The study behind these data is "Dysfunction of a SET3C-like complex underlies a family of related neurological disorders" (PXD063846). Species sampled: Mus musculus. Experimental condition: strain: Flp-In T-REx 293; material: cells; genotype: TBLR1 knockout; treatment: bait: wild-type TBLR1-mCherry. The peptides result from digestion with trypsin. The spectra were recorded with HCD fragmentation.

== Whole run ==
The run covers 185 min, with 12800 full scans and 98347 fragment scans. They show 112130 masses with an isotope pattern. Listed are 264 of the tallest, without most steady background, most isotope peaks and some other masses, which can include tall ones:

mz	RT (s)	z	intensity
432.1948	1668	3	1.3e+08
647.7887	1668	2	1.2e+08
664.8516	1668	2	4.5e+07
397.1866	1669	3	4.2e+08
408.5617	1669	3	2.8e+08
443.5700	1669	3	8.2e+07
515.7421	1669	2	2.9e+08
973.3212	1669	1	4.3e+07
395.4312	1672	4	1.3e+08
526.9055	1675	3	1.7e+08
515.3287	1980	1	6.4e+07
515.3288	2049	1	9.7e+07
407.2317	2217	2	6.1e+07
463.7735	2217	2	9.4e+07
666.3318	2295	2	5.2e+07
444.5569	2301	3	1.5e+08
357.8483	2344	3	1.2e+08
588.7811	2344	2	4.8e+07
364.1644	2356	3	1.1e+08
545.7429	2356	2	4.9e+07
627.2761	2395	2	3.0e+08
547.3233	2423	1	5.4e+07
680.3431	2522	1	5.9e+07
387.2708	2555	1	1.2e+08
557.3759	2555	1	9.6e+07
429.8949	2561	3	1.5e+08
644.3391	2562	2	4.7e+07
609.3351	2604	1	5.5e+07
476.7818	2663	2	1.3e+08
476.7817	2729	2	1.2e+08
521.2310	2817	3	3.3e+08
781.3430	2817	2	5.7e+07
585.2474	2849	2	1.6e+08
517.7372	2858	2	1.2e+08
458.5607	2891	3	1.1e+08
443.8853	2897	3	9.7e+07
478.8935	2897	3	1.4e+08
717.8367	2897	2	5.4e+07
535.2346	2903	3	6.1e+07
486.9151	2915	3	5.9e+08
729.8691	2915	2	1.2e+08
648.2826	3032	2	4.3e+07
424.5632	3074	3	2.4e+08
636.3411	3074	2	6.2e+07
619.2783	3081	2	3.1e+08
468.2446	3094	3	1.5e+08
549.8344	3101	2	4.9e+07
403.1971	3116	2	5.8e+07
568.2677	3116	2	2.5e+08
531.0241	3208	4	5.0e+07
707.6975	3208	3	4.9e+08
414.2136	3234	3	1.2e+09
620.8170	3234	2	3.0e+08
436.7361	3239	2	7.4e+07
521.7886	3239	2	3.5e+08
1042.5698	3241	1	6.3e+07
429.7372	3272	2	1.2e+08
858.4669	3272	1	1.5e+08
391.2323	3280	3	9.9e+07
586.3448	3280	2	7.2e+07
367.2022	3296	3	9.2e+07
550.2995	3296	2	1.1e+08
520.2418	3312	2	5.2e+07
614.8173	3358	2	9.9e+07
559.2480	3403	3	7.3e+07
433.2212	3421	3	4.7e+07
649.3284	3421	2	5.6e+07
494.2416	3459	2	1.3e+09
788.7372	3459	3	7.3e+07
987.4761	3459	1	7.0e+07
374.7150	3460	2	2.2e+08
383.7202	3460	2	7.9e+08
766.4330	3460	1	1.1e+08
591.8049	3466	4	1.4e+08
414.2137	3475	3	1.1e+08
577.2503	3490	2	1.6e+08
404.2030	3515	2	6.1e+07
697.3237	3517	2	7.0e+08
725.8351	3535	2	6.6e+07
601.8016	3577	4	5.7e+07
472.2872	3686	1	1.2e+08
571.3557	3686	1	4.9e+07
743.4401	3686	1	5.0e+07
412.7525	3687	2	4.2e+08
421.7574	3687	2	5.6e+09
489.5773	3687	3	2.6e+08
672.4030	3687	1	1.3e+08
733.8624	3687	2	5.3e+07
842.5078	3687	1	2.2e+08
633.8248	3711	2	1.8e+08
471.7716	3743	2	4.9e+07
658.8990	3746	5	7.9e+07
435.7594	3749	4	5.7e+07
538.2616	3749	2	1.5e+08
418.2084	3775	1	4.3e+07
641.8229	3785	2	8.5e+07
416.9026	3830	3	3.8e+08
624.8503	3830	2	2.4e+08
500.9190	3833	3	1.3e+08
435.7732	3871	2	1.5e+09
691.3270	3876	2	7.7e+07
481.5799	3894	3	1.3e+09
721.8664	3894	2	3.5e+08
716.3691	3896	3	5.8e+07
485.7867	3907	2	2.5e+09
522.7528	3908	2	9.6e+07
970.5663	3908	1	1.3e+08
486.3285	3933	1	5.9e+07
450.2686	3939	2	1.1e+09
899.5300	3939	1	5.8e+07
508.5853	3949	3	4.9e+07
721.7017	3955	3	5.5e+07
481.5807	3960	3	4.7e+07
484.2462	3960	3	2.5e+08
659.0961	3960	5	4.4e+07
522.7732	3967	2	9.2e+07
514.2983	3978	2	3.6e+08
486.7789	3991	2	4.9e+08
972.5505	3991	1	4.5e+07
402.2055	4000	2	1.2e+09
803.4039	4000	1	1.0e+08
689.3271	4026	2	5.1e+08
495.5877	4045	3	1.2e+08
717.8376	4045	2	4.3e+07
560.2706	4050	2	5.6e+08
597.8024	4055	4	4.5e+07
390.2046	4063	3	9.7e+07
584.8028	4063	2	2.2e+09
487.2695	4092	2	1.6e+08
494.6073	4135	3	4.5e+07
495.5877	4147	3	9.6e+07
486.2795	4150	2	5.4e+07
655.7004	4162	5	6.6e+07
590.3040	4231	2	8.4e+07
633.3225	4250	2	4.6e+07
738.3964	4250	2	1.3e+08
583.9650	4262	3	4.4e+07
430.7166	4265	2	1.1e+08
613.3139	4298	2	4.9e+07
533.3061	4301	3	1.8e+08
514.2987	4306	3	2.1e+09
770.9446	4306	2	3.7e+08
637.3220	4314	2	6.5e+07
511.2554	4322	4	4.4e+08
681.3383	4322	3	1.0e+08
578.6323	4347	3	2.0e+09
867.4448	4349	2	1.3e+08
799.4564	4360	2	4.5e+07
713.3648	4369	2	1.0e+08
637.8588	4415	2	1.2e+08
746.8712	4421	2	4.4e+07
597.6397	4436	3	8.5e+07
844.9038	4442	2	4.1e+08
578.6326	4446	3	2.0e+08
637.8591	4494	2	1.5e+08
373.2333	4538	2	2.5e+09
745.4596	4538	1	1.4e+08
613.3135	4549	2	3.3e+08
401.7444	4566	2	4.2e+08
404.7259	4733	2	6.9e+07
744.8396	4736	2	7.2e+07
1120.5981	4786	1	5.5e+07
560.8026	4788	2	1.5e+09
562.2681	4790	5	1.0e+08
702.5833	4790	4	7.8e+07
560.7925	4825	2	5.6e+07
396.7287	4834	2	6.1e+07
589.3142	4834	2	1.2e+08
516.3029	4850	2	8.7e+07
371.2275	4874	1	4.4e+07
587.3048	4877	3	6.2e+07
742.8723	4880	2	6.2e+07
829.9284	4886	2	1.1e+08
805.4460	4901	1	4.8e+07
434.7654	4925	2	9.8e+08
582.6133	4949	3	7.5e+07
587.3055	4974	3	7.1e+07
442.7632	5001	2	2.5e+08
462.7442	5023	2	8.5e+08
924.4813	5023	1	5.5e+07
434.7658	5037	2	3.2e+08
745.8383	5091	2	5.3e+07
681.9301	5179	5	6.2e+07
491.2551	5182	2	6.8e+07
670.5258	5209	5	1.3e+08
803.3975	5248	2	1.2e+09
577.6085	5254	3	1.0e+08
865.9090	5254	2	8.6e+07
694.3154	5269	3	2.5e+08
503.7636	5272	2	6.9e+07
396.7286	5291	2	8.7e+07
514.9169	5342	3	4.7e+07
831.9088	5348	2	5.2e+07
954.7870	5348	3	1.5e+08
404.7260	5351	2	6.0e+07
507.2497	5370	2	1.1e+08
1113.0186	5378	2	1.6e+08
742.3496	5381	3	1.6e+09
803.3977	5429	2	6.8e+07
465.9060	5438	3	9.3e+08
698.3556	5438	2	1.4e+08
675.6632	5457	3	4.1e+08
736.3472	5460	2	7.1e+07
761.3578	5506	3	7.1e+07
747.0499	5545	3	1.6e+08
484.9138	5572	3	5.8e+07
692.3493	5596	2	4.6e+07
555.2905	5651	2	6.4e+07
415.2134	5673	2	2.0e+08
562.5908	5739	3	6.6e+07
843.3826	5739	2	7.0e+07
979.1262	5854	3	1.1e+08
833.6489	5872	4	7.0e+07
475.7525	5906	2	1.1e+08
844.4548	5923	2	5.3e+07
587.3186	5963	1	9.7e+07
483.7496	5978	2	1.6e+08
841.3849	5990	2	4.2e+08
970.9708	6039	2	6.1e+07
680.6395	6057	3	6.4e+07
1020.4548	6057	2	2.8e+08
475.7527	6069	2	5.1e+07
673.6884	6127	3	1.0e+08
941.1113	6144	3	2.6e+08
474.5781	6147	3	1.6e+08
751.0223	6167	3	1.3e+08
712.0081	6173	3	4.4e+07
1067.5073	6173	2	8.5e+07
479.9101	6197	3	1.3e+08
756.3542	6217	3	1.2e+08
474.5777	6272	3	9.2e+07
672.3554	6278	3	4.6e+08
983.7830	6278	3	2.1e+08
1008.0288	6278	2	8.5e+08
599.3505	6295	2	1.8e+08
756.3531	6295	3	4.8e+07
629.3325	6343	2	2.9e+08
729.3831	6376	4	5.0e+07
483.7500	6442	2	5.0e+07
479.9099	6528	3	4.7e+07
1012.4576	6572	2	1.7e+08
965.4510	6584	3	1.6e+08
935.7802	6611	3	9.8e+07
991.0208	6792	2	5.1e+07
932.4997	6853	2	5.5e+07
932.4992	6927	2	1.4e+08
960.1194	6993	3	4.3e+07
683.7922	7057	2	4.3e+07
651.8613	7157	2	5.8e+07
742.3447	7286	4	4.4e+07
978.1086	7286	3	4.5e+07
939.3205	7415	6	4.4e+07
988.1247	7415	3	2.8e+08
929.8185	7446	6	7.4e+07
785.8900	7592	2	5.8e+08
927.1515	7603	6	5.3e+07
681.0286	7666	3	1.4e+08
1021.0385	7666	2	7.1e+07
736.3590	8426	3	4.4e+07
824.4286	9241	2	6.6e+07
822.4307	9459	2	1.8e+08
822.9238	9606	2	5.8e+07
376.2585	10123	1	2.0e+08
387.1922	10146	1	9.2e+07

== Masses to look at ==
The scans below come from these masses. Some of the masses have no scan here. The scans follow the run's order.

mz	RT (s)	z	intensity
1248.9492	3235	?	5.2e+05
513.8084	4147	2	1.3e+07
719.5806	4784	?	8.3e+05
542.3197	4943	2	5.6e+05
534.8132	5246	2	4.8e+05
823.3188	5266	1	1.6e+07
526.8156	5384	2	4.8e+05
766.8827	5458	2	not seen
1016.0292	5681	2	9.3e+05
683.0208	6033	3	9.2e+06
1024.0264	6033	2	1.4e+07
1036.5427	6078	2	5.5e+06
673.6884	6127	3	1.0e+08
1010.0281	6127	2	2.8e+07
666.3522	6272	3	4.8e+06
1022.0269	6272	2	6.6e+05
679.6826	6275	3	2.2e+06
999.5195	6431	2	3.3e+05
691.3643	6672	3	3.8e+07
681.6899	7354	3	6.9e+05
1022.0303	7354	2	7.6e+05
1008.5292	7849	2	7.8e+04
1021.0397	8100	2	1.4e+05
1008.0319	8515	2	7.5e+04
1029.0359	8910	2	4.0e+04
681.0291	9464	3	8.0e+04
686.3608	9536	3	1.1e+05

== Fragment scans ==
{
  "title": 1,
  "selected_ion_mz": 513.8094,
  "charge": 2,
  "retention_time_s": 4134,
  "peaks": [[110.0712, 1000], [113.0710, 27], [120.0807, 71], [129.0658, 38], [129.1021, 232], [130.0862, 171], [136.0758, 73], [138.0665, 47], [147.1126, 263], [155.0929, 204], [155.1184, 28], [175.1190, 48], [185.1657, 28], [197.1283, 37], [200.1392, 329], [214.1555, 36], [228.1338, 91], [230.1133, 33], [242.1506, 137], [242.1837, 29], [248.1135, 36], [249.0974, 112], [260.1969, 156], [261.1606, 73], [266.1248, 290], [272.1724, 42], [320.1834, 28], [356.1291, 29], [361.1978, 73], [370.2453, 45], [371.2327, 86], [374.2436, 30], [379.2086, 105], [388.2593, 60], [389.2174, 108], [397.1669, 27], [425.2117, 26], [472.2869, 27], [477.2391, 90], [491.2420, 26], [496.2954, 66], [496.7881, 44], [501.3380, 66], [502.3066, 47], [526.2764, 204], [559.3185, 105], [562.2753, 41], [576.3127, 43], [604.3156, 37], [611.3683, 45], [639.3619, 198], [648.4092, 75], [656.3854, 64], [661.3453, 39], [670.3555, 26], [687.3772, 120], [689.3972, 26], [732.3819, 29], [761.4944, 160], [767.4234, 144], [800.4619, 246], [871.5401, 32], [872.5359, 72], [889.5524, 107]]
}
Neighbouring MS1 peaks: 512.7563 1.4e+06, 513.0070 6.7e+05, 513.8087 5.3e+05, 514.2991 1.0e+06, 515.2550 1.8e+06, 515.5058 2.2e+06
Peak identities:
147.1126 y1 +K
260.1969 y2 +L
388.2593 y3 +Q
501.3380 y4 +L
648.4092 y5 +F
761.4944 y6 +L
889.5524 y7 +Q
266.1248 b2 +HQ
379.2086 b3 +L
526.2764 b4 +F
639.3619 b5 +L
320.1834 b5++
767.4234 b6 +Q
129.1021 y1-H2O
130.0862 y1-NH3
370.2453 y3-H2O
371.2327 y3-NH3
248.1135 b2-H2O
249.0974 b2-NH3
361.1978 b3-H2O
611.3683 a5
214.1555 int QL-CO
242.1506 int QL
261.1606 int LF
374.2436 int LFL
389.2174 int QLF
110.0712 H immonium
120.0807 F immonium
Best hit: HQLFLQLK
Chance of being right: 0.99

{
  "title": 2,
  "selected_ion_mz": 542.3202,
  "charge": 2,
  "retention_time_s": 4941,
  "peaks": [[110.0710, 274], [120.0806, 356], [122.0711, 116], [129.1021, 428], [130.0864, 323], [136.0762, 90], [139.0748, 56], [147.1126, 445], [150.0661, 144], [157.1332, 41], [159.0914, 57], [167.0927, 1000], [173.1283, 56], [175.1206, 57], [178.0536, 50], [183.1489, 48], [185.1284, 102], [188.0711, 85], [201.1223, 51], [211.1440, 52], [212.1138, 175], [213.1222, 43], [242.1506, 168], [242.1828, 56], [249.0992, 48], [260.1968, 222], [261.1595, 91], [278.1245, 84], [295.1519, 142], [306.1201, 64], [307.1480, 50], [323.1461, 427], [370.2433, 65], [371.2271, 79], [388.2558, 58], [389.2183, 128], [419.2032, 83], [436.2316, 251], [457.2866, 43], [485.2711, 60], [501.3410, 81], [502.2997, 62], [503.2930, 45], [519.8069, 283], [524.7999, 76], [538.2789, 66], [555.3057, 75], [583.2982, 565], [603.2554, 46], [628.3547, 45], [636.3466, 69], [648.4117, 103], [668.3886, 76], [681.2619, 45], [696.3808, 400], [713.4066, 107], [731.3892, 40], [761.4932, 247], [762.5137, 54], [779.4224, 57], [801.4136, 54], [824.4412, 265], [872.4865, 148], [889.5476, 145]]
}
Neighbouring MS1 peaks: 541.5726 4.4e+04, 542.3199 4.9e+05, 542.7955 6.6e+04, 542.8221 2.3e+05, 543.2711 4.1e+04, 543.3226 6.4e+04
Compared with scan 1, this peptide measures about 57.02 Da heavier. The peaks in common include that scan's y1, y2, y3, y4, y5, y6 and y7. Shifted by that mass: that scan's b2 to 323.1461, b3 to 436.2316, b4 to 583.2982, b5 to 696.3808, b6 to 824.4412.
Peak identities:
147.1126 y1 +K
260.1968 y2 +L
388.2558 y3 +Q
501.3410 y4 +L
648.4117 y5 +F
761.4932 y6 +L
889.5476 y7 +Q
323.1461 b2 +[Carbamidomethyl]-HQ
436.2316 b3 +L
583.2982 b4 +F
696.3808 b5 +L
824.4412 b6 +Q
129.1021 y1-H2O
130.0864 y1-NH3
370.2433 y3-H2O
371.2271 y3-NH3
306.1201 b2-NH3
419.2032 b3-NH3
167.0927 a1
295.1519 a2
555.3057 a4
668.3886 a5
242.1506 int QL
261.1595 int LF
389.2183 int QLF
502.2997 int QLFL
110.0710 H immonium
120.0806 F immonium
Best hit: [Carbamidomethyl]-HQLFLQLK
Chance of being right: 0.80
Could also be: H[Carbamidomethyl]QLFLQLK, 0.10

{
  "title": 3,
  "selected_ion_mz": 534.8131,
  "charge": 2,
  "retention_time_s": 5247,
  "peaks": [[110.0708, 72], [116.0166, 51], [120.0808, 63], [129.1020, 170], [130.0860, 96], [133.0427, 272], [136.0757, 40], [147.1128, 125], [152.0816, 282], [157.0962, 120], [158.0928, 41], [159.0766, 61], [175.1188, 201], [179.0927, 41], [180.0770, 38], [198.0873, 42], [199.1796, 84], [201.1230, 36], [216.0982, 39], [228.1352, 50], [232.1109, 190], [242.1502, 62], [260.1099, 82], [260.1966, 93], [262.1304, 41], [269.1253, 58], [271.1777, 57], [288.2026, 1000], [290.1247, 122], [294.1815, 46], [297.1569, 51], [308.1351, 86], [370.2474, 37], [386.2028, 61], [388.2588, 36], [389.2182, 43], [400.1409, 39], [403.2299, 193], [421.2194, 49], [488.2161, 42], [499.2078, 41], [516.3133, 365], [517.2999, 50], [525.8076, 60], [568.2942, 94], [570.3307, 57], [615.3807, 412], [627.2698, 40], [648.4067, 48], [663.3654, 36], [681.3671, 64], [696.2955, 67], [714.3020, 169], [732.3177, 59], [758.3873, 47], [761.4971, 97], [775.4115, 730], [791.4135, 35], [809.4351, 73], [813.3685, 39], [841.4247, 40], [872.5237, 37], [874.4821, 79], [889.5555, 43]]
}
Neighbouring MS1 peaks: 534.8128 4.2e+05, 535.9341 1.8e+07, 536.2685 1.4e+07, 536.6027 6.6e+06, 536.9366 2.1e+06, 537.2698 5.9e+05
Compared with scan 1, this peptide measures about 42.01 Da heavier. Shared peaks include scan 1's y1, y2, y3, y5, y6 and y7. Shifted by that mass: scan 1's b2 to 308.1351, b3 to 421.2194, b4 to 568.2942, b5 to 681.3671, b6 to 809.4351.
Peak identities:
147.1128 y1 +K
260.1966 y2 +L
388.2588 y3 +Q
648.4067 y5 +FL
761.4971 y6 +L
889.5555 y7 +Q
180.0770 b1 +[Acetyl]-H
308.1351 b2 +Q
421.2194 b3 +L
568.2942 b4 +F
681.3671 b5 +L
809.4351 b6 +Q
129.1020 y1-H2O
130.0860 y1-NH3
370.2474 y3-H2O
872.5237 y7-NH3
290.1247 b2-H2O
663.3654 b5-H2O
791.4135 b6-H2O
152.0816 a1
525.8076 p-H2O++
389.2182 int QLF
110.0708 H immonium
120.0808 F immonium
Best hit: [Acetyl]-HQLFLQLK
Chance of being right: 0.90

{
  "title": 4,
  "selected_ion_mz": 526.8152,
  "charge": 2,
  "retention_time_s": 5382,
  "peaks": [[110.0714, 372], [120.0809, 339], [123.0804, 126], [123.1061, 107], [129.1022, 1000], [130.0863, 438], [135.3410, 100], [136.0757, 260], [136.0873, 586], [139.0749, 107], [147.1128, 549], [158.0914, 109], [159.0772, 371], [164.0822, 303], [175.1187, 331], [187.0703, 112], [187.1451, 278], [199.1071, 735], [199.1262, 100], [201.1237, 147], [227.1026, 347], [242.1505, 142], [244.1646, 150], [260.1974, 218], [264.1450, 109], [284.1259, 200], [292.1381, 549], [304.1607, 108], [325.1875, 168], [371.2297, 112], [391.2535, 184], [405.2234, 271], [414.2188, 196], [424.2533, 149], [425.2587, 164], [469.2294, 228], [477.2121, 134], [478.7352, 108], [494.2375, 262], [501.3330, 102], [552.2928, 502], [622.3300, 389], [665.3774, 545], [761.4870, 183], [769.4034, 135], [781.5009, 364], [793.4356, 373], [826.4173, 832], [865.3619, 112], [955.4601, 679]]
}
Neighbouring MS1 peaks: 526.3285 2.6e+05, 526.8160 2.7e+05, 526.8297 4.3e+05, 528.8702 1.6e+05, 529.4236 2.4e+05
Relative to scan 1, the neutral mass is about 26.01 Da heavier. The peaks in common include that scan's y1, y2, y4 and y6. Moved by the same mass: that scan's b2 to 292.1381, b3 to 405.2234, b4 to 552.2928, b5 to 665.3774, b6 to 793.4356.
Peak identities:
147.1128 y1 +K
260.1974 y2 +L
501.3330 y4 +LQ
761.4870 y6 +LF
164.0822 b1 +[Delta:H(2)C(2)]-H
292.1381 b2 +Q
405.2234 b3 +L
552.2928 b4 +F
665.3774 b5 +L
793.4356 b6 +Q
129.1022 y1-H2O
130.0863 y1-NH3
371.2297 y3-NH3
136.0873 a1
264.1450 a2
110.0714 H immonium
120.0809 F immonium
Best hit: [Delta:H(2)C(2)]-HQLFLQLK
Chance of being right: 0.85
Could also be: other, 0.15

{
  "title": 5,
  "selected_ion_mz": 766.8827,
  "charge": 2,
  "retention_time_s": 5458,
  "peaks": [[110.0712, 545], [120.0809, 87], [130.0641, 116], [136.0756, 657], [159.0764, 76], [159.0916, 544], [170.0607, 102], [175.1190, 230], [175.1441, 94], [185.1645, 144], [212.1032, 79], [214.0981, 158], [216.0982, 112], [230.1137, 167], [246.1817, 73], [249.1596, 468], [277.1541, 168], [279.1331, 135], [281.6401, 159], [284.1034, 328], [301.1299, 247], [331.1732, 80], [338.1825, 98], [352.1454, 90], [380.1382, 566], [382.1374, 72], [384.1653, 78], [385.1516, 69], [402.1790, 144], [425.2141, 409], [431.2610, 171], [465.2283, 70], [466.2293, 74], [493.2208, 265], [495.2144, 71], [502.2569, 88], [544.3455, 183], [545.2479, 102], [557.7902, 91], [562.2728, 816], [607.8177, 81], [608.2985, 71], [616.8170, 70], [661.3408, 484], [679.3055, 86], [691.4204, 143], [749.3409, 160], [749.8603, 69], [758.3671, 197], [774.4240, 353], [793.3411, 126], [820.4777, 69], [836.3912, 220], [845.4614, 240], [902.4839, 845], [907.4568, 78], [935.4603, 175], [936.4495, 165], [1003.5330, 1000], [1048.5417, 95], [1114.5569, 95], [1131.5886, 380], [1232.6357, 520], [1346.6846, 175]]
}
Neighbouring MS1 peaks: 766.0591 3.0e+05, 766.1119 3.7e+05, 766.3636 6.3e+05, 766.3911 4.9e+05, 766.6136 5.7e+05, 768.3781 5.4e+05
Peak identities:
175.1190 y1 +R
338.1825 y2 +Y
425.2141 y3 +S
562.2728 y4 +H
661.3408 y5 +V
774.4240 y6 +L
845.4614 y7 +A
902.4839 y8 +G
1003.5330 y9 +T
1131.5886 y10 +Q
1232.6357 y11 +T
616.8170 y11++
1346.6846 y12 +N
301.1299 b2 +WN
402.1790 b3 +T
545.2479 y4-NH3
1114.5569 y10-NH3
557.7902 y10-NH3++
607.8177 y11-H2O++
284.1034 b2-NH3
384.1653 b3-H2O
385.1516 b3-NH3
758.3671 p-NH3++
159.0764 int TG
212.1032 int TQ-H2O
216.0982 int NT
230.1137 int TQ
110.0712 H immonium
136.0756 Y immonium
159.0916 W immonium
Best hit: WNTQTGALVHSYR
Chance of being right: 0.99

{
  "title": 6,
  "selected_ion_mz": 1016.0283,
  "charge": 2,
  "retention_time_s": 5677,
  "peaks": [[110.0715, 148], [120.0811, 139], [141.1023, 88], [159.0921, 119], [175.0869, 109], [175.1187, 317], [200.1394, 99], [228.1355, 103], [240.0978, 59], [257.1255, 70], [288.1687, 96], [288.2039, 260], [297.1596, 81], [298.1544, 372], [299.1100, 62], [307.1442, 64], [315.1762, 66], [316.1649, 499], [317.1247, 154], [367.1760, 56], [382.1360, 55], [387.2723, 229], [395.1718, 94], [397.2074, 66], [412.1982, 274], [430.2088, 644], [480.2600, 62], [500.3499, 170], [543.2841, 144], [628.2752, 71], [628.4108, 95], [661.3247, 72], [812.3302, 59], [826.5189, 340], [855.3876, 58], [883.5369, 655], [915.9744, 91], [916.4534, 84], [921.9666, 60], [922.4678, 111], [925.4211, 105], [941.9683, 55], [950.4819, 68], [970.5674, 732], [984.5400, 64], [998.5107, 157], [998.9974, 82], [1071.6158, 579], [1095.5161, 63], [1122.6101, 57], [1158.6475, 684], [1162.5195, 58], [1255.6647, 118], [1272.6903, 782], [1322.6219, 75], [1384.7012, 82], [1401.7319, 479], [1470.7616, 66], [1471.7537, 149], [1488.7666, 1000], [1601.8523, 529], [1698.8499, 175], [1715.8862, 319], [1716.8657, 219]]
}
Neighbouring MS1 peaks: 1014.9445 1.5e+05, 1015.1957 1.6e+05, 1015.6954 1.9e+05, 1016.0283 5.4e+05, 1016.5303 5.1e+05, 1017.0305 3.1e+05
Peak identities:
175.1187 y1 +R
288.2039 y2 +L
387.2723 y3 +V
500.3499 y4 +L
628.4108 y5 +Q
826.5189 y7 +PT
883.5369 y8 +G
970.5674 y9 +S
1071.6158 y10 +T
1158.6475 y11 +S
1272.6903 y12 +N
1401.7319 y13 +E
1488.7666 y14 +S
1601.8523 y15 +L
1715.8862 y16 +N
316.1649 b2 +IW[Oxidation]
430.2088 b3 +N
1255.6647 y12-NH3
1384.7012 y13-NH3
1470.7616 y14-H2O
1471.7537 y14-NH3
1698.8499 y16-NH3
950.4819 y17-H2O++
298.1544 b2-H2O
412.1982 b3-H2O
288.1687 a2
200.1394 int NL-CO
228.1355 int NL
317.1247 int W[Oxidation]N
159.0921 W immonium
Best hit: IW[Oxidation]NLSENSTSGPTQLVLR
Chance of being right: 0.75
Could also be: other, 0.25

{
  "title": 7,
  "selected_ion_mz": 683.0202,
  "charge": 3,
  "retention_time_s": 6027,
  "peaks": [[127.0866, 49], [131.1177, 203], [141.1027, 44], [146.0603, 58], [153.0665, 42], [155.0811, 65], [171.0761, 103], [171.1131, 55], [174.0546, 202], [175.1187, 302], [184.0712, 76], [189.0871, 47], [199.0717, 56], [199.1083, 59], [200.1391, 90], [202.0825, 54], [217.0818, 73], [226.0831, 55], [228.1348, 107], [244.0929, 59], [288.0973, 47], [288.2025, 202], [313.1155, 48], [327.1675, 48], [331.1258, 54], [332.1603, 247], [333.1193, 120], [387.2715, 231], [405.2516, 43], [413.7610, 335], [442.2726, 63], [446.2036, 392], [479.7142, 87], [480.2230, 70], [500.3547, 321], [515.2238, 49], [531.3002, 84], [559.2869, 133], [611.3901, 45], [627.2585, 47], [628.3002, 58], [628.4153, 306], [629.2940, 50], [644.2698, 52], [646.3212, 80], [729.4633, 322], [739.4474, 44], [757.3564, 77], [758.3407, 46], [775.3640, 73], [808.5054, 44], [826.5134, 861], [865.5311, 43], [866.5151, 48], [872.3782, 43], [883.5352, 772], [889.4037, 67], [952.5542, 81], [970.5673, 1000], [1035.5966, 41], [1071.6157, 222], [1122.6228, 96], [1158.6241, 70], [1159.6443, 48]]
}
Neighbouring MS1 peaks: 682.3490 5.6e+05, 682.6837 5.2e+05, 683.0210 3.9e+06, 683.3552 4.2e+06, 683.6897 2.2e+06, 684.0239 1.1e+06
Peak identities:
175.1187 y1 +R
288.2025 y2 +L
387.2715 y3 +V
500.3547 y4 +L
628.4153 y5 +Q
729.4633 y6 +T
826.5134 y7 +P
413.7610 y7++
883.5352 y8 +G
442.2726 y8++
970.5673 y9 +S
1071.6157 y10 +T
332.1603 b2 +IW[Dioxidation]
446.2036 b3 +N
559.2869 b4 +L
646.3212 b5 +S
775.3640 b6 +E
889.4037 b7 +N
611.3901 y5-NH3
808.5054 y7-H2O
405.2516 y7-NH3++
865.5311 y8-H2O
866.5151 y8-NH3
952.5542 y9-H2O
629.2940 b5-NH3
757.3564 b6-H2O
758.3407 b6-NH3
872.3782 b7-NH3
127.0866 int GP-CO
155.0811 int GP
171.0761 int ST-H2O
171.1131 int PT-CO
184.0712 int NS-H2O
189.0871 int ST
199.0717 int SE-H2O
199.1083 int PT
200.1391 int NL-CO
202.0825 int NS
217.0818 int SE
226.0831 int EN-H2O
228.1348 int NL
244.0929 int EN
313.1155 int SEN-H2O
327.1675 int PTQ
331.1258 int SEN
333.1193 int W[Dioxidation]N
Best hit: IW[Dioxidation]NLSENSTSGPTQLVLR
Chance of being right: 0.90

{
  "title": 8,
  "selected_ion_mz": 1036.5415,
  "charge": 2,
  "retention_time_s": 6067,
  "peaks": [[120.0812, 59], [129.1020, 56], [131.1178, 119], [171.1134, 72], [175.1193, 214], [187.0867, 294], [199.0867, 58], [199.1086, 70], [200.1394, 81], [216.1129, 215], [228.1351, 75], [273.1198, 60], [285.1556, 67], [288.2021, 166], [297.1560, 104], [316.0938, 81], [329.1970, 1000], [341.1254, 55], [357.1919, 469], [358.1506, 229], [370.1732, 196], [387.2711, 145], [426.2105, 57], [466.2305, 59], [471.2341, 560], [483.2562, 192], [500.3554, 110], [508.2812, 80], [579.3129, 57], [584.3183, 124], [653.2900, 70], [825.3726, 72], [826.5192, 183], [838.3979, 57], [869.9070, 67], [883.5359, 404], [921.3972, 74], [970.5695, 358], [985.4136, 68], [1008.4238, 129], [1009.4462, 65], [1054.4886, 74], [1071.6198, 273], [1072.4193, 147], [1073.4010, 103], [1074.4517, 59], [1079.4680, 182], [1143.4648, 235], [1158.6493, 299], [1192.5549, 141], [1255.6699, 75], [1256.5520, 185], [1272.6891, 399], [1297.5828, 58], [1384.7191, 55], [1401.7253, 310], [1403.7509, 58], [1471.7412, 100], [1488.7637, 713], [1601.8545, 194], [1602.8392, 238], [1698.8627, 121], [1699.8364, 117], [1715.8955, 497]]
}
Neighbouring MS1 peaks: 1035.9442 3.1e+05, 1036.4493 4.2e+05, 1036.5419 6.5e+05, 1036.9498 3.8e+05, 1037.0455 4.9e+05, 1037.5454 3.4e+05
Compared with scan 7, this peptide measures about 25.03 Da heavier. Shared peaks include that scan's y1, y2, y3, y4, y7, y8, y9 and y10. Moved by the same mass: scan 7's b2 to 357.1919, b3 to 471.2341, b4 to 584.3183.
Peak identities:
175.1193 y1 +R
288.2021 y2 +L
387.2711 y3 +V
500.3554 y4 +L
826.5192 y7 +PTQ
883.5359 y8 +G
970.5695 y9 +S
1071.6198 y10 +T
1158.6493 y11 +S
1272.6891 y12 +N
1401.7253 y13 +E
1488.7637 y14 +S
1601.8545 y15 +L
1715.8955 y16 +N
171.1134 b1 +[Carbamidomethyl]-I
357.1919 b2 +W
471.2341 b3 +N
584.3183 b4 +L
1255.6699 y12-NH3
1384.7191 y13-NH3
1471.7412 y14-NH3
1698.8627 y16-NH3
329.1970 a2
199.1086 int PT
200.1394 int NL-CO
228.1351 int NL
Best hit: [Carbamidomethyl]-IWNLSENSTSGPTQLVLR
Chance of being right: 0.80
Could also be: other, 0.20

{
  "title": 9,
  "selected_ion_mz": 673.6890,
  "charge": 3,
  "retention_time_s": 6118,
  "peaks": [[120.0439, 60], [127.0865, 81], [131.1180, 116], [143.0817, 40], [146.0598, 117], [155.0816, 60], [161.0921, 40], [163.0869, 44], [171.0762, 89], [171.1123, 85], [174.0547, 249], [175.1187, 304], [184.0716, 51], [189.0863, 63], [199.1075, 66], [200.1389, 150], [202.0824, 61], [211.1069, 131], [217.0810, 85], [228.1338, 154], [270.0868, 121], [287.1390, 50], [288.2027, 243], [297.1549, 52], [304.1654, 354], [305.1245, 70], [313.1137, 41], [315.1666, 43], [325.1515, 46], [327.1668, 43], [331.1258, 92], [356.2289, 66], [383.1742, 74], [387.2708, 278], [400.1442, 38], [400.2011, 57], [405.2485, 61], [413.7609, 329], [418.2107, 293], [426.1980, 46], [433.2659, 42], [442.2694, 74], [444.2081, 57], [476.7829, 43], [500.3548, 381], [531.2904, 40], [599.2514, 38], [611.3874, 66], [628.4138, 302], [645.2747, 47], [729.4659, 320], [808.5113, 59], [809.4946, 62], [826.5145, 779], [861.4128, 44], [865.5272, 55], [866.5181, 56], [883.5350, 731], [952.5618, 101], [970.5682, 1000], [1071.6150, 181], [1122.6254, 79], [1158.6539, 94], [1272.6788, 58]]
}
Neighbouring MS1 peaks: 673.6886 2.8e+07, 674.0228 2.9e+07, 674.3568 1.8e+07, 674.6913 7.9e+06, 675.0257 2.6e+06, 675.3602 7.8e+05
Compared with scan 7, the neutral mass is about 27.99 Da lighter. Recurring here: scan 7's y5, y6, y7, y7++, y8, y8++, y9 and y10. Moved by the same mass: that scan's b2 to 304.1654, b3 to 418.2107, b4 to 531.2904, b7 to 861.4128.
Peak identities:
175.1187 y1 +R
288.2027 y2 +L
387.2708 y3 +V
500.3548 y4 +L
628.4138 y5 +Q
729.4659 y6 +T
826.5145 y7 +P
413.7609 y7++
883.5350 y8 +G
442.2694 y8++
970.5682 y9 +S
1071.6150 y10 +T
1158.6539 y11 +S
1272.6788 y12 +N
304.1654 b2 +IW[Trp->Kynurenin]
418.2107 b3 +N
531.2904 b4 +L
861.4128 b7 +SEN
611.3874 y5-NH3
356.2289 y6-H2O++
808.5113 y7-H2O
809.4946 y7-NH3
405.2485 y7-NH3++
865.5272 y8-H2O
433.2659 y8-H2O++
952.5618 y9-H2O
476.7829 y9-H2O++
400.2011 b3-H2O
127.0865 int GP-CO
155.0816 int GP
161.0921 int ST-CO
171.0762 int ST-H2O
171.1123 int PT-CO
184.0716 int NS-H2O
189.0863 int ST
199.1075 int PT
200.1389 int NL-CO
202.0824 int NS
217.0810 int SE
228.1338 int NL
297.1549 int NLS-H2O
305.1245 int W[Trp->Kynurenin]N
313.1137 int SEN-H2O
315.1666 int NLS
327.1668 int PTQ
331.1258 int SEN
444.2081 int NLSE
Best hit: IW[Trp->Kynurenin]NLSENSTSGPTQLVLR
Chance of being right: 0.90

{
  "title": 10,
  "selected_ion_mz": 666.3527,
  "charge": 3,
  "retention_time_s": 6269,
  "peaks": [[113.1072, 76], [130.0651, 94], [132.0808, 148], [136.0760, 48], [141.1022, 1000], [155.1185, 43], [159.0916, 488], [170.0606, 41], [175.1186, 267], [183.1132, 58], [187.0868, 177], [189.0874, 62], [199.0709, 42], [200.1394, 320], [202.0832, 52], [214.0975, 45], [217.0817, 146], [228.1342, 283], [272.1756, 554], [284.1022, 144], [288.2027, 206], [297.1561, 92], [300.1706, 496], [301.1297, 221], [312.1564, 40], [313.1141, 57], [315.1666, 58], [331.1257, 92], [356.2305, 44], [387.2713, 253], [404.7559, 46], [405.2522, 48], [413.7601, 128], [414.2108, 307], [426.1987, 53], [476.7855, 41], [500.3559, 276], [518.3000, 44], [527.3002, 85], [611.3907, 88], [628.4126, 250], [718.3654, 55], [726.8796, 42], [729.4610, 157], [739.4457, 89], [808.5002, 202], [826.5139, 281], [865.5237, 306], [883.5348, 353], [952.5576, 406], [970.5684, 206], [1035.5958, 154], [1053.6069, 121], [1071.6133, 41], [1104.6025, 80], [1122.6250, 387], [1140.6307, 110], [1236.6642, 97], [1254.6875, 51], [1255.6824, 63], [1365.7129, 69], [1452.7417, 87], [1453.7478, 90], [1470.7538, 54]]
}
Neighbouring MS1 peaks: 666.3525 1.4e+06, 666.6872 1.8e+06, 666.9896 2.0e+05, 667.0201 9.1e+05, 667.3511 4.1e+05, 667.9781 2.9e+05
Peak identities: nothing assigned
Best hit: none found

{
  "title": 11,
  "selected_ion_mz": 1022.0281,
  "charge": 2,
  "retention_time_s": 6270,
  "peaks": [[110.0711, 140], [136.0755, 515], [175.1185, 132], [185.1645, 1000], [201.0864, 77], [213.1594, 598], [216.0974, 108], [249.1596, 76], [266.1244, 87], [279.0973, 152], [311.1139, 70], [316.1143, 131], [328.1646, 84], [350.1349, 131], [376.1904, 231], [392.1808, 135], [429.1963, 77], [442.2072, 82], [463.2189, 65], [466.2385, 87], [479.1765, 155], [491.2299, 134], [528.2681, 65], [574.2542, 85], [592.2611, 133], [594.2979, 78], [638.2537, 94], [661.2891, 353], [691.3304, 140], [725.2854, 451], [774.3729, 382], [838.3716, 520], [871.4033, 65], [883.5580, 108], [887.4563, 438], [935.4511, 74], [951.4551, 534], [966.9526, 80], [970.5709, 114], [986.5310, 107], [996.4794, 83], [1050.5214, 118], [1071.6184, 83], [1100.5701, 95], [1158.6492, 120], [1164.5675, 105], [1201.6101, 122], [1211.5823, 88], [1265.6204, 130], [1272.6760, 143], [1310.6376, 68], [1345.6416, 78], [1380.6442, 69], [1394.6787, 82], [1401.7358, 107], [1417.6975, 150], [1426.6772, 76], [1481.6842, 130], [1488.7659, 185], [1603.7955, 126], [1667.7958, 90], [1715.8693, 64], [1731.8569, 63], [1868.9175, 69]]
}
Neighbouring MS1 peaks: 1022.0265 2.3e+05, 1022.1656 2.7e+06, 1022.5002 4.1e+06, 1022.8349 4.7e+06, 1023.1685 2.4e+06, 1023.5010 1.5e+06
Peak identities:
175.1185 y1 +R
970.5709 y9
1071.6184 y10 +T
1158.6492 y11 +S
1272.6760 y12 +N
1401.7358 y13 +E
1488.7659 y14 +S
1715.8693 y16 +NL
328.1646 b2 +[Formyl]-IW
442.2072 b3 +N
1868.9175 b17
Best hit: [Formyl]-IWNLSENSTSGPTQLVLR
Chance of being right: 0.35
Could also be: other, 0.65

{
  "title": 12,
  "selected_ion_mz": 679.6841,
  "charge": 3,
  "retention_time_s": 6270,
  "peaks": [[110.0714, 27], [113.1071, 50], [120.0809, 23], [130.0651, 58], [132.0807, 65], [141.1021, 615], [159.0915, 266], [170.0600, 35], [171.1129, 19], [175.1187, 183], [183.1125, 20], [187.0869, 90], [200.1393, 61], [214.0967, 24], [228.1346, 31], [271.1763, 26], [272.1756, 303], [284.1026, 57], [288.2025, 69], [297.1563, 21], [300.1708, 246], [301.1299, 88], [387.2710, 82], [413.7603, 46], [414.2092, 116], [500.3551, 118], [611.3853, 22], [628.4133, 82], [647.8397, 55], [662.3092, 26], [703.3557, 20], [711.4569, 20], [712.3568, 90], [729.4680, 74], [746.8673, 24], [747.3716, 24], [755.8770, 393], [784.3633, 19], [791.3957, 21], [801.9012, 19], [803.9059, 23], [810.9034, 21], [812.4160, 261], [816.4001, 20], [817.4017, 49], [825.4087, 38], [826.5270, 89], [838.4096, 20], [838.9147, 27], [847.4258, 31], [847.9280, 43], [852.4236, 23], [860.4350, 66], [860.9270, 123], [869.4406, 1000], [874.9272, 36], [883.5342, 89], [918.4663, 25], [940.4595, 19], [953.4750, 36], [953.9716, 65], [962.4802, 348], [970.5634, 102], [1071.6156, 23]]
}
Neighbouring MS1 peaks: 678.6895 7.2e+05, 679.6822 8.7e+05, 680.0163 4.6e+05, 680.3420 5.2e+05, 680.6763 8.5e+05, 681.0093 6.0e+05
Relative to scan 7, the neutral mass is about 10.01 Da lighter. Recurring here: that scan's y3, y4, y5, y6, y7++, y8, y9 and y10.
Peak identities:
175.1187 y1 +R
288.2025 y2 +L
387.2710 y3 +V
500.3551 y4 +L
628.4133 y5 +Q
729.4680 y6 +T
413.7603 y7++ +P
883.5342 y8 +G
970.5634 y9 +S
1071.6156 y10 +T
712.3568 y13++ +E[Cation:Na]NS
755.8770 y14++ +S
812.4160 y15++ +L
869.4406 y16++ +N
962.4802 y17++ +W
300.1708 b2 +IW
414.2092 b3 +N
271.1763 y2-NH3
611.3853 y5-NH3
711.4569 y6-H2O
703.3557 y13-H2O++
746.8673 y14-H2O++
803.9059 y15-NH3++
860.4350 y16-H2O++
860.9270 y16-NH3++
953.4750 y17-H2O++
953.9716 y17-NH3++
272.1756 a2
200.1393 int NL-CO
228.1346 int NL
301.1299 int WN
159.0915 W immonium
747.3716 y14-H2O++ 13C
Best hit: IWNLSENSTSGPTQLVLR with a sodium ion in place of a proton (+21.982 Da); the site is not settled
Chance of being right: 0.90

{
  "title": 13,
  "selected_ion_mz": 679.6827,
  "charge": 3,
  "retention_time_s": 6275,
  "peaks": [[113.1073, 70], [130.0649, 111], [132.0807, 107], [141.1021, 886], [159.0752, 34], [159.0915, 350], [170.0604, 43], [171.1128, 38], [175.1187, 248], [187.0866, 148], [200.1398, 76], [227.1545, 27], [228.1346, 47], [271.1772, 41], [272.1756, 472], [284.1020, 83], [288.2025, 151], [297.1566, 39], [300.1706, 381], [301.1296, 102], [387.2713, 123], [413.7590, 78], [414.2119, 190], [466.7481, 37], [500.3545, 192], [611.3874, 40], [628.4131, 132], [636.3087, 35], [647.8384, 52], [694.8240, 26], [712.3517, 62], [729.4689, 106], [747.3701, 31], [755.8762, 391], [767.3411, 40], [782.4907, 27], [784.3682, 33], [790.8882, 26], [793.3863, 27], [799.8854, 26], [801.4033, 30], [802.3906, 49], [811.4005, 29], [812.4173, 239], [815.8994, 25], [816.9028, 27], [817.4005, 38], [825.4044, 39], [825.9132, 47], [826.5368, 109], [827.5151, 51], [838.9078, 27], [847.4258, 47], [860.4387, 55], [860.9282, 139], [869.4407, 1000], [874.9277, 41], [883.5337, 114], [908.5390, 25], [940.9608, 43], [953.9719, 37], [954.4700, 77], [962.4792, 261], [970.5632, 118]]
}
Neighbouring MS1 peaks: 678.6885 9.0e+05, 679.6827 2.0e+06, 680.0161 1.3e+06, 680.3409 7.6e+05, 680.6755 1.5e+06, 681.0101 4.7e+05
Same precursor as scan 12 and at about the same time. Recurring here: scan 12's y5, y7++, y8, y9, y14++, y15++, y16++ and y17++.
Peak identities:
175.1187 y1 +R
288.2025 y2 +L
387.2713 y3 +V
500.3545 y4 +L
628.4131 y5 +Q
413.7590 y7++ +PT
883.5337 y8 +G
970.5632 y9 +S
755.8762 y14++
812.4173 y15++ +L
869.4407 y16++ +N
962.4792 y17++ +W
300.1706 b2 +IW
414.2119 b3 +N
271.1772 y2-NH3
611.3874 y5-NH3
860.4387 y16-H2O++
860.9282 y16-NH3++
953.9719 y17-NH3++
272.1756 a2
200.1398 int NL-CO
228.1346 int NL
301.1296 int WN
159.0915 W immonium
954.4700 y17-NH3++ 13C
Best hit: IWNLSENSTSGPTQLVLR plus a sodium ion in place of a proton (+21.982 Da), site not determined
Chance of being right: 0.90

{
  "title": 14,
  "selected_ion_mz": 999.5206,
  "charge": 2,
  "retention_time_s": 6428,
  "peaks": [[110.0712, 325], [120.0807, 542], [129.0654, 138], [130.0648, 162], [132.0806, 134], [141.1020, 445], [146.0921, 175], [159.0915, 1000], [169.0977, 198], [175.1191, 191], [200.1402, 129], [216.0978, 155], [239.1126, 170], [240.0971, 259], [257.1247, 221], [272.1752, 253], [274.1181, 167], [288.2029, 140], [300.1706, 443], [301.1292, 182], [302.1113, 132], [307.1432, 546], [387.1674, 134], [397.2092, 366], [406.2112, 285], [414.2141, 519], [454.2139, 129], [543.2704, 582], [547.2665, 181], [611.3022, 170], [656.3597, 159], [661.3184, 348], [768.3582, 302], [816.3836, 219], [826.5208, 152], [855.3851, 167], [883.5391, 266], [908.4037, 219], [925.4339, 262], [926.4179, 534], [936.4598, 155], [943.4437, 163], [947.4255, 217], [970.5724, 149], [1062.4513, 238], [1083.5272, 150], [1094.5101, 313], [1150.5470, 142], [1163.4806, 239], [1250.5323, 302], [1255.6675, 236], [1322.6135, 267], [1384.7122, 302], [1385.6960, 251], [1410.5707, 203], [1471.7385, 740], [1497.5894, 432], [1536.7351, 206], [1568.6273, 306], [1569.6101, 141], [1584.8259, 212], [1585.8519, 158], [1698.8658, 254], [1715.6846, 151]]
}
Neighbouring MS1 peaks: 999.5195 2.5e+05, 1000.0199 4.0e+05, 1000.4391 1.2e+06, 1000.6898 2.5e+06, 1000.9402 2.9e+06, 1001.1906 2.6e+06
Compared with scan 9, the neutral mass is about 21.02 Da lighter. The peaks in common include scan 9's y1, y2, y7, y8 and y9.
Peak identities:
175.1191 y1 +R
288.2029 y2 +L
826.5208 y7
883.5391 y8 +G
970.5724 y9 +S
1255.6675 y12 +N[Ammonia-loss]ST
1384.7122 y13 +E
1471.7385 y14 +S
1584.8259 y15 +L
1698.8658 y16 +N
300.1706 b2 +IW
414.2141 b3 +N
272.1752 a2
159.0915 W immonium
Best hit: IWNLSEN[Ammonia-loss]STSGPTQLVLR
Chance of being right: 0.70
Could also be: other, 0.30

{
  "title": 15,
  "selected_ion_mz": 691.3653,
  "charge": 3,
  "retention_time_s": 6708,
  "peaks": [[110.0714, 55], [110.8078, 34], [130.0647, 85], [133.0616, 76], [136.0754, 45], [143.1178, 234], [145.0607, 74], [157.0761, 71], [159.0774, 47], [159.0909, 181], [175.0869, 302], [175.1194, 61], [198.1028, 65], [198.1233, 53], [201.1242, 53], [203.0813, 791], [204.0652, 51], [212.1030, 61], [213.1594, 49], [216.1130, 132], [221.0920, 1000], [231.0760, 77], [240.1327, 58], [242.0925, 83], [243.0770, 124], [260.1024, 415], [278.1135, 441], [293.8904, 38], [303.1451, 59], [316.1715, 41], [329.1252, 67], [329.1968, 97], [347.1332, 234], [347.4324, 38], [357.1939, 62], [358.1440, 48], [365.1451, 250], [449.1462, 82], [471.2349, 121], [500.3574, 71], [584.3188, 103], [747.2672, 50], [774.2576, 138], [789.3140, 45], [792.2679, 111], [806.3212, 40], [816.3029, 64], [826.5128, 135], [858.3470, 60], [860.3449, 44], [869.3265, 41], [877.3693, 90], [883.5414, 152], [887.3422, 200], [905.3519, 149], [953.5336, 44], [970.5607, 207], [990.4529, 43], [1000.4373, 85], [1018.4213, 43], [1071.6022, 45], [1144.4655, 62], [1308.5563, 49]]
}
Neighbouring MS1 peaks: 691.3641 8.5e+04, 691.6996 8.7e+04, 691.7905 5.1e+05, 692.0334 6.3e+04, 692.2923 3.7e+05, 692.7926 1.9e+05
Compared with scan 7, the neutral mass is about 25.04 Da heavier. The peaks in common include scan 7's y1, y4, y7, y8, y9 and y10. Shifted by that mass: that scan's b2 to 357.1939, b3 to 471.2349, b4 to 584.3188.
Peak identities:
175.1194 y1 +R
500.3574 y4 +LVL
826.5128 y7 +PTQ
883.5414 y8 +G
970.5607 y9 +S
1071.6022 y10 +T
357.1939 b2 +[Carbamidomethyl]-IW
471.2349 b3 +N
584.3188 b4 +L
953.5336 y9-NH3
143.1178 a1
329.1968 a2
159.0909 W immonium
Best hit: [Carbamidomethyl]-IWNLSENSTSGPTQLVLR
Chance of being right: 0.70
Could also be: other, 0.30

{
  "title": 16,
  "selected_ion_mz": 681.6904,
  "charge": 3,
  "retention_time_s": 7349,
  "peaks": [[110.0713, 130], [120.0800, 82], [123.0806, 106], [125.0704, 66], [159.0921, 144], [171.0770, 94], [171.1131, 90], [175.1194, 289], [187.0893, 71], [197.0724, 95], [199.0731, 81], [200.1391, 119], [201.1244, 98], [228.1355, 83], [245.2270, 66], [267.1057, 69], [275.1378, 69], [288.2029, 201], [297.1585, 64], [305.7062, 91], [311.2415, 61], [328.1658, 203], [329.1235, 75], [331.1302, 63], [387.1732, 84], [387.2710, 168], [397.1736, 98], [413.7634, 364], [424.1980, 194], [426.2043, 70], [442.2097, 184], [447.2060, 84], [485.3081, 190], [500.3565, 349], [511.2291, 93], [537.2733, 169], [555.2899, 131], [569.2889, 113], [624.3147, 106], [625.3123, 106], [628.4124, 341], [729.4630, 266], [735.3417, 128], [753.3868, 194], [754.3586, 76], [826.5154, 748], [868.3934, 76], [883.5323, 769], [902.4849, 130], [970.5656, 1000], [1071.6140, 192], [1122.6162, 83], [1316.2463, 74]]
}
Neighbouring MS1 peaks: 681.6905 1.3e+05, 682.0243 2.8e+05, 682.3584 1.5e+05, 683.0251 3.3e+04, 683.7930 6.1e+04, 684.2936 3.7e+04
Compared with scan 7, this peptide measures about 3.99 Da lighter. Shared peaks include that scan's y4, y5, y6, y7, y7++, y8, y9 and y10. Moved by the same mass: that scan's b2 to 328.1658, b3 to 442.2097, b4 to 555.2899.
Peak identities:
175.1194 y1 +R
288.2029 y2 +L
387.2710 y3 +V
500.3565 y4 +L
628.4124 y5 +Q
729.4630 y6 +T
826.5154 y7 +P
413.7634 y7++
883.5323 y8 +G
970.5656 y9 +S
1071.6140 y10 +T
328.1658 b2 +[Formyl]-IW
442.2097 b3 +N
555.2899 b4 +L
424.1980 b3-H2O
624.3147 b5-H2O
868.3934 b7-NH3
200.1391 int NL-CO
201.1244 int LS
228.1355 int NL
159.0921 W immonium
Best hit: [Formyl]-IWNLSENSTSGPTQLVLR
Chance of being right: 0.85
Could also be: other, 0.15

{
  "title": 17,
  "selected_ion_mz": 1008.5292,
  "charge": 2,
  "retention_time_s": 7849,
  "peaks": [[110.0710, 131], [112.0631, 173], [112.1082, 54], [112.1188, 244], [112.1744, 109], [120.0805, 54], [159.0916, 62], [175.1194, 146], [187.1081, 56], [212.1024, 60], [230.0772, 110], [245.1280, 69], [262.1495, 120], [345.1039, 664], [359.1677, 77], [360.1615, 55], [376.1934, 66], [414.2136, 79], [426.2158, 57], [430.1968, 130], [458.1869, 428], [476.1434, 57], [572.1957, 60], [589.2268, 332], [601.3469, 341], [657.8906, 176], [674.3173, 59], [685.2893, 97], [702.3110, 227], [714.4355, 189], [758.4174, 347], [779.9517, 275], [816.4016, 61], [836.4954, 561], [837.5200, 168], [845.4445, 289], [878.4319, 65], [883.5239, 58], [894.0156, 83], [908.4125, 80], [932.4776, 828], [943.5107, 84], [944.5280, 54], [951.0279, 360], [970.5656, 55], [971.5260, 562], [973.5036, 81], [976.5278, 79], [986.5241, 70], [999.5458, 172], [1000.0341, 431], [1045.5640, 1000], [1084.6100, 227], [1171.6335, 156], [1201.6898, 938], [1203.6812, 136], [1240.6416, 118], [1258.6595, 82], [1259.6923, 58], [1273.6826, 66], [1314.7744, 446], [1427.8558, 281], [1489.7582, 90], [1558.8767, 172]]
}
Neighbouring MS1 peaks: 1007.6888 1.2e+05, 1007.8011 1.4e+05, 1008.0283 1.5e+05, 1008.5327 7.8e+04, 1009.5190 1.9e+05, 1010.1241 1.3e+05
Peak identities:
175.1194 y1 +R
883.5239 y8
970.5656 y9 +S
1273.6826 y12 +N[Deamidated]ST
1489.7582 y14 +SE
414.2136 b3 +IWN
159.0916 W immonium
Best hit: IWNLSEN[Deamidated]STSGPTQLVLR
Chance of being right: 0.40
Could also be: other, 0.60

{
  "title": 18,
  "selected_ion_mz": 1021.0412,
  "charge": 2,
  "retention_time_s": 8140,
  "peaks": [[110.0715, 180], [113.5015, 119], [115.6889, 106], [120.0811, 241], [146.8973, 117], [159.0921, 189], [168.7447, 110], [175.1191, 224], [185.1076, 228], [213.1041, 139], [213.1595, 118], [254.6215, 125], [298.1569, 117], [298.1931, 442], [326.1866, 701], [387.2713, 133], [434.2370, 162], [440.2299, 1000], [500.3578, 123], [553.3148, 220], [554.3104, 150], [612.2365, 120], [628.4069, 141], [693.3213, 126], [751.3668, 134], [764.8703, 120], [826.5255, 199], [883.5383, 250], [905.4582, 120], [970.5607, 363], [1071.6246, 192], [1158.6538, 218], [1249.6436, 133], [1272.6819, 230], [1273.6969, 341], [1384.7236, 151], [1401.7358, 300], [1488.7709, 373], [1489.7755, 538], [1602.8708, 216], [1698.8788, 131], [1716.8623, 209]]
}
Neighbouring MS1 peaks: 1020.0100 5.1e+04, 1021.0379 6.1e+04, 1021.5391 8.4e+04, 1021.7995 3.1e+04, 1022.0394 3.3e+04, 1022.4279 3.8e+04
Against scan 16, the neutral mass is about 1.98 Da lighter. The peaks in common include that scan's y1, y3, y4, y5, y7, y8, y9 and y10. Moved by the same mass: scan 16's b2 to 326.1866, b3 to 440.2299, b4 to 553.3148.
Peak identities:
175.1191 y1 +R
387.2713 y3 +VL
500.3578 y4 +L
628.4069 y5 +Q
826.5255 y7 +PT
883.5383 y8 +G
970.5607 y9 +S
1071.6246 y10 +T
1158.6538 y11 +S
1272.6819 y12 +N
1401.7358 y13 +E
1488.7709 y14 +S
326.1866 b2 +[Delta:H(2)C(2)]-IW
440.2299 b3 +N
553.3148 b4 +L
1384.7236 y13-NH3
1698.8788 y16-NH3
298.1931 a2
213.1595 int LV
159.0921 W immonium
1489.7755 y14 13C
Best hit: [Delta:H(2)C(2)]-IWNLSENSTSGPTQLVLR
Chance of being right: 0.85
Could also be: other, 0.15

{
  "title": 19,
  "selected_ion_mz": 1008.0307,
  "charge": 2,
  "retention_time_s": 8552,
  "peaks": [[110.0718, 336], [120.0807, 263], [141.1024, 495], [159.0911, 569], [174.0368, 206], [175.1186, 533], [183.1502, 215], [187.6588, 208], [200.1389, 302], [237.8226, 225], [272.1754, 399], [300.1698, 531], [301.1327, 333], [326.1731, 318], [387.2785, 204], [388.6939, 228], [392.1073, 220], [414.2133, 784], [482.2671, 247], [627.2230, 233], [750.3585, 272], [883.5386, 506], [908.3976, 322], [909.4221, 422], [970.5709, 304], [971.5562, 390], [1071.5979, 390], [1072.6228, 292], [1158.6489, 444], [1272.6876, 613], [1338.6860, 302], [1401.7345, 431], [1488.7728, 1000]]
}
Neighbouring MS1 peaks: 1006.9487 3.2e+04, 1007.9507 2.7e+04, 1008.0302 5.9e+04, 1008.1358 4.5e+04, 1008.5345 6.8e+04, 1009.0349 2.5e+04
Relative to scan 9, the neutral mass is about 4.00 Da lighter. The peaks in common include scan 9's y1, y3, y8, y9, y10, y11 and y12. Moved by the same mass: scan 9's b2 to 300.1698, b3 to 414.2133.
Peak identities:
175.1186 y1 +R
387.2785 y3 +VL
883.5386 y8
970.5709 y9 +S
1071.5979 y10 +T
1158.6489 y11 +S
1272.6876 y12 +N
1401.7345 y13 +E
1488.7728 y14 +S
300.1698 b2 +IW
414.2133 b3 +N
272.1754 a2
159.0911 W immonium
Best hit: IWNLSENSTSGPTQLVLR
Chance of being right: 0.99

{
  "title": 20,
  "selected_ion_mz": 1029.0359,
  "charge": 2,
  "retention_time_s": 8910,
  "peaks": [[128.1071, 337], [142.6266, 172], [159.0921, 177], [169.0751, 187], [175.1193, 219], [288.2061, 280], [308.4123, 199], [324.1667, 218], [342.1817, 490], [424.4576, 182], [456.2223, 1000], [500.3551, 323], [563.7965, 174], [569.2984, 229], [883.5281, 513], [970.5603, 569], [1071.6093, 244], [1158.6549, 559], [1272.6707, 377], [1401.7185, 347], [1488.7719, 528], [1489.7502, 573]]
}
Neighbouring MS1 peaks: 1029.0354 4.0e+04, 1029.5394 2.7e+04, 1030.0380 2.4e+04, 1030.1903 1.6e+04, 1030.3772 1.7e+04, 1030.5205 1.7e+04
Compared with scan 19, the neutral mass is about 42.01 Da heavier. Recurring here: that scan's y1, y8, y9, y10, y11, y12, y13 and y14. Shifted by that mass: scan 19's b2 to 342.1817, b3 to 456.2223.
Peak identities:
175.1193 y1 +R
288.2061 y2 +L
500.3551 y4 +LV
883.5281 y8
970.5603 y9 +S
1071.6093 y10 +T
1158.6549 y11 +S
1272.6707 y12 +N
1401.7185 y13 +E
1488.7719 y14 +S
342.1817 b2 +[Acetyl]-IW
456.2223 b3 +N
569.2984 b4 +L
324.1667 b2-H2O
128.1071 a1
159.0921 W immonium
Best hit: [Acetyl]-IWNLSENSTSGPTQLVLR
Chance of being right: 0.80
Could also be: other, 0.20

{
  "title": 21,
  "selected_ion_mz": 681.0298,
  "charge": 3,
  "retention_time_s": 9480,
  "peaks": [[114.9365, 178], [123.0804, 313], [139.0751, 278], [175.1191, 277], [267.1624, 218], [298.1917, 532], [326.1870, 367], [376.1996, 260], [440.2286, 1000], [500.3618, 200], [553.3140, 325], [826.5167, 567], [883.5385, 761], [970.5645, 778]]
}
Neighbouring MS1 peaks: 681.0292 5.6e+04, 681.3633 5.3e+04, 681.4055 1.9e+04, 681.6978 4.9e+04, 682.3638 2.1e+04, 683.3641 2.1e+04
Peak identities:
175.1191 y1 +R
826.5167 y7
883.5385 y8 +G
970.5645 y9 +S
326.1870 b2 +[Delta:H(2)C(2)]-IW
440.2286 b3 +N
553.3140 b4 +L
298.1917 a2
Best hit: [Delta:H(2)C(2)]-IWNLSENSTSGPTQLVLR
Chance of being right: 0.40
Could also be: other, 0.60

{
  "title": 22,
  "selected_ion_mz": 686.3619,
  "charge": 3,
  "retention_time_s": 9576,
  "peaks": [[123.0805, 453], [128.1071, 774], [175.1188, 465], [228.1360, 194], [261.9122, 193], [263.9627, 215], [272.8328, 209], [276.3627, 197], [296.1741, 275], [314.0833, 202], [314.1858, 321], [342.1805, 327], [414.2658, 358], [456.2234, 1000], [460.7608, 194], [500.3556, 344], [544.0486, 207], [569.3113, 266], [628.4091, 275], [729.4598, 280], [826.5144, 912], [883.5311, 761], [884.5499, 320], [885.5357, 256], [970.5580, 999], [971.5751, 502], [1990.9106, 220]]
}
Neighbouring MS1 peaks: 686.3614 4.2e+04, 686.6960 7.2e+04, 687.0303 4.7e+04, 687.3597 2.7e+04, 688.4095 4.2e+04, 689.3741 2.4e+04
Against scan 19, the neutral mass is about 42.02 Da heavier. The peaks in common include scan 19's y1, y8 and y9. Shifted by that mass: scan 19's b2 to 342.1805, b3 to 456.2234.
Peak identities:
175.1188 y1 +R
500.3556 y4 +LVL
628.4091 y5 +Q
729.4598 y6 +T
826.5144 y7 +P
883.5311 y8 +G
970.5580 y9 +S
342.1805 b2 +[Acetyl]-IW
456.2234 b3 +N
569.3113 b4 +L
128.1071 a1
314.1858 a2
228.1360 int NL
Best hit: [Acetyl]-IWNLSENSTSGPTQLVLR
Chance of being right: 0.85
Could also be: other, 0.15

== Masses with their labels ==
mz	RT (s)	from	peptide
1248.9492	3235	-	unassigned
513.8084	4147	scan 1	HQLFLQLK
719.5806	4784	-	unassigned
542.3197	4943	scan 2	[Carbamidomethyl]-HQLFLQLK (site uncertain)
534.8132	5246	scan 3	[Acetyl]-HQLFLQLK
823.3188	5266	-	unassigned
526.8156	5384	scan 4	[Delta:H(2)C(2)]-HQLFLQLK
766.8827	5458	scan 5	WNTQTGALVHSYR
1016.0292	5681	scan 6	IW[Oxidation]NLSENSTSGPTQLVLR (uncertain)
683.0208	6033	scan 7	IW[Dioxidation]NLSENSTSGPTQLVLR
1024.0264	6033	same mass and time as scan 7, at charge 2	IW[Dioxidation]NLSENSTSGPTQLVLR
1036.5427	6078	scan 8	[Carbamidomethyl]-IWNLSENSTSGPTQLVLR (uncertain)
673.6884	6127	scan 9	IW[Trp->Kynurenin]NLSENSTSGPTQLVLR
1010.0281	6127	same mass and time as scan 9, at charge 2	IW[Trp->Kynurenin]NLSENSTSGPTQLVLR
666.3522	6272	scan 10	unassigned
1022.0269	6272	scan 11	[Formyl]-IWNLSENSTSGPTQLVLR (only a guess)
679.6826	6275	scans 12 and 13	IWNLSENSTSGPTQLVLR with a sodium ion in place of a proton (+21.982 Da); the site is not settled
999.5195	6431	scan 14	IWNLSEN[Ammonia-loss]STSGPTQLVLR (uncertain)
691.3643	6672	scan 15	[Carbamidomethyl]-IWNLSENSTSGPTQLVLR (uncertain)
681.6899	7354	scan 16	[Formyl]-IWNLSENSTSGPTQLVLR
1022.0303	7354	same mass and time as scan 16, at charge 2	[Formyl]-IWNLSENSTSGPTQLVLR
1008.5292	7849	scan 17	IWNLSEN[Deamidated]STSGPTQLVLR (only a guess)
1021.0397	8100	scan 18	[Delta:H(2)C(2)]-IWNLSENSTSGPTQLVLR
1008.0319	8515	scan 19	IWNLSENSTSGPTQLVLR
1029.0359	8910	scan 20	[Acetyl]-IWNLSENSTSGPTQLVLR (uncertain)
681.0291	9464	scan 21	[Delta:H(2)C(2)]-IWNLSENSTSGPTQLVLR (only a guess)
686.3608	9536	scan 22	[Acetyl]-IWNLSENSTSGPTQLVLR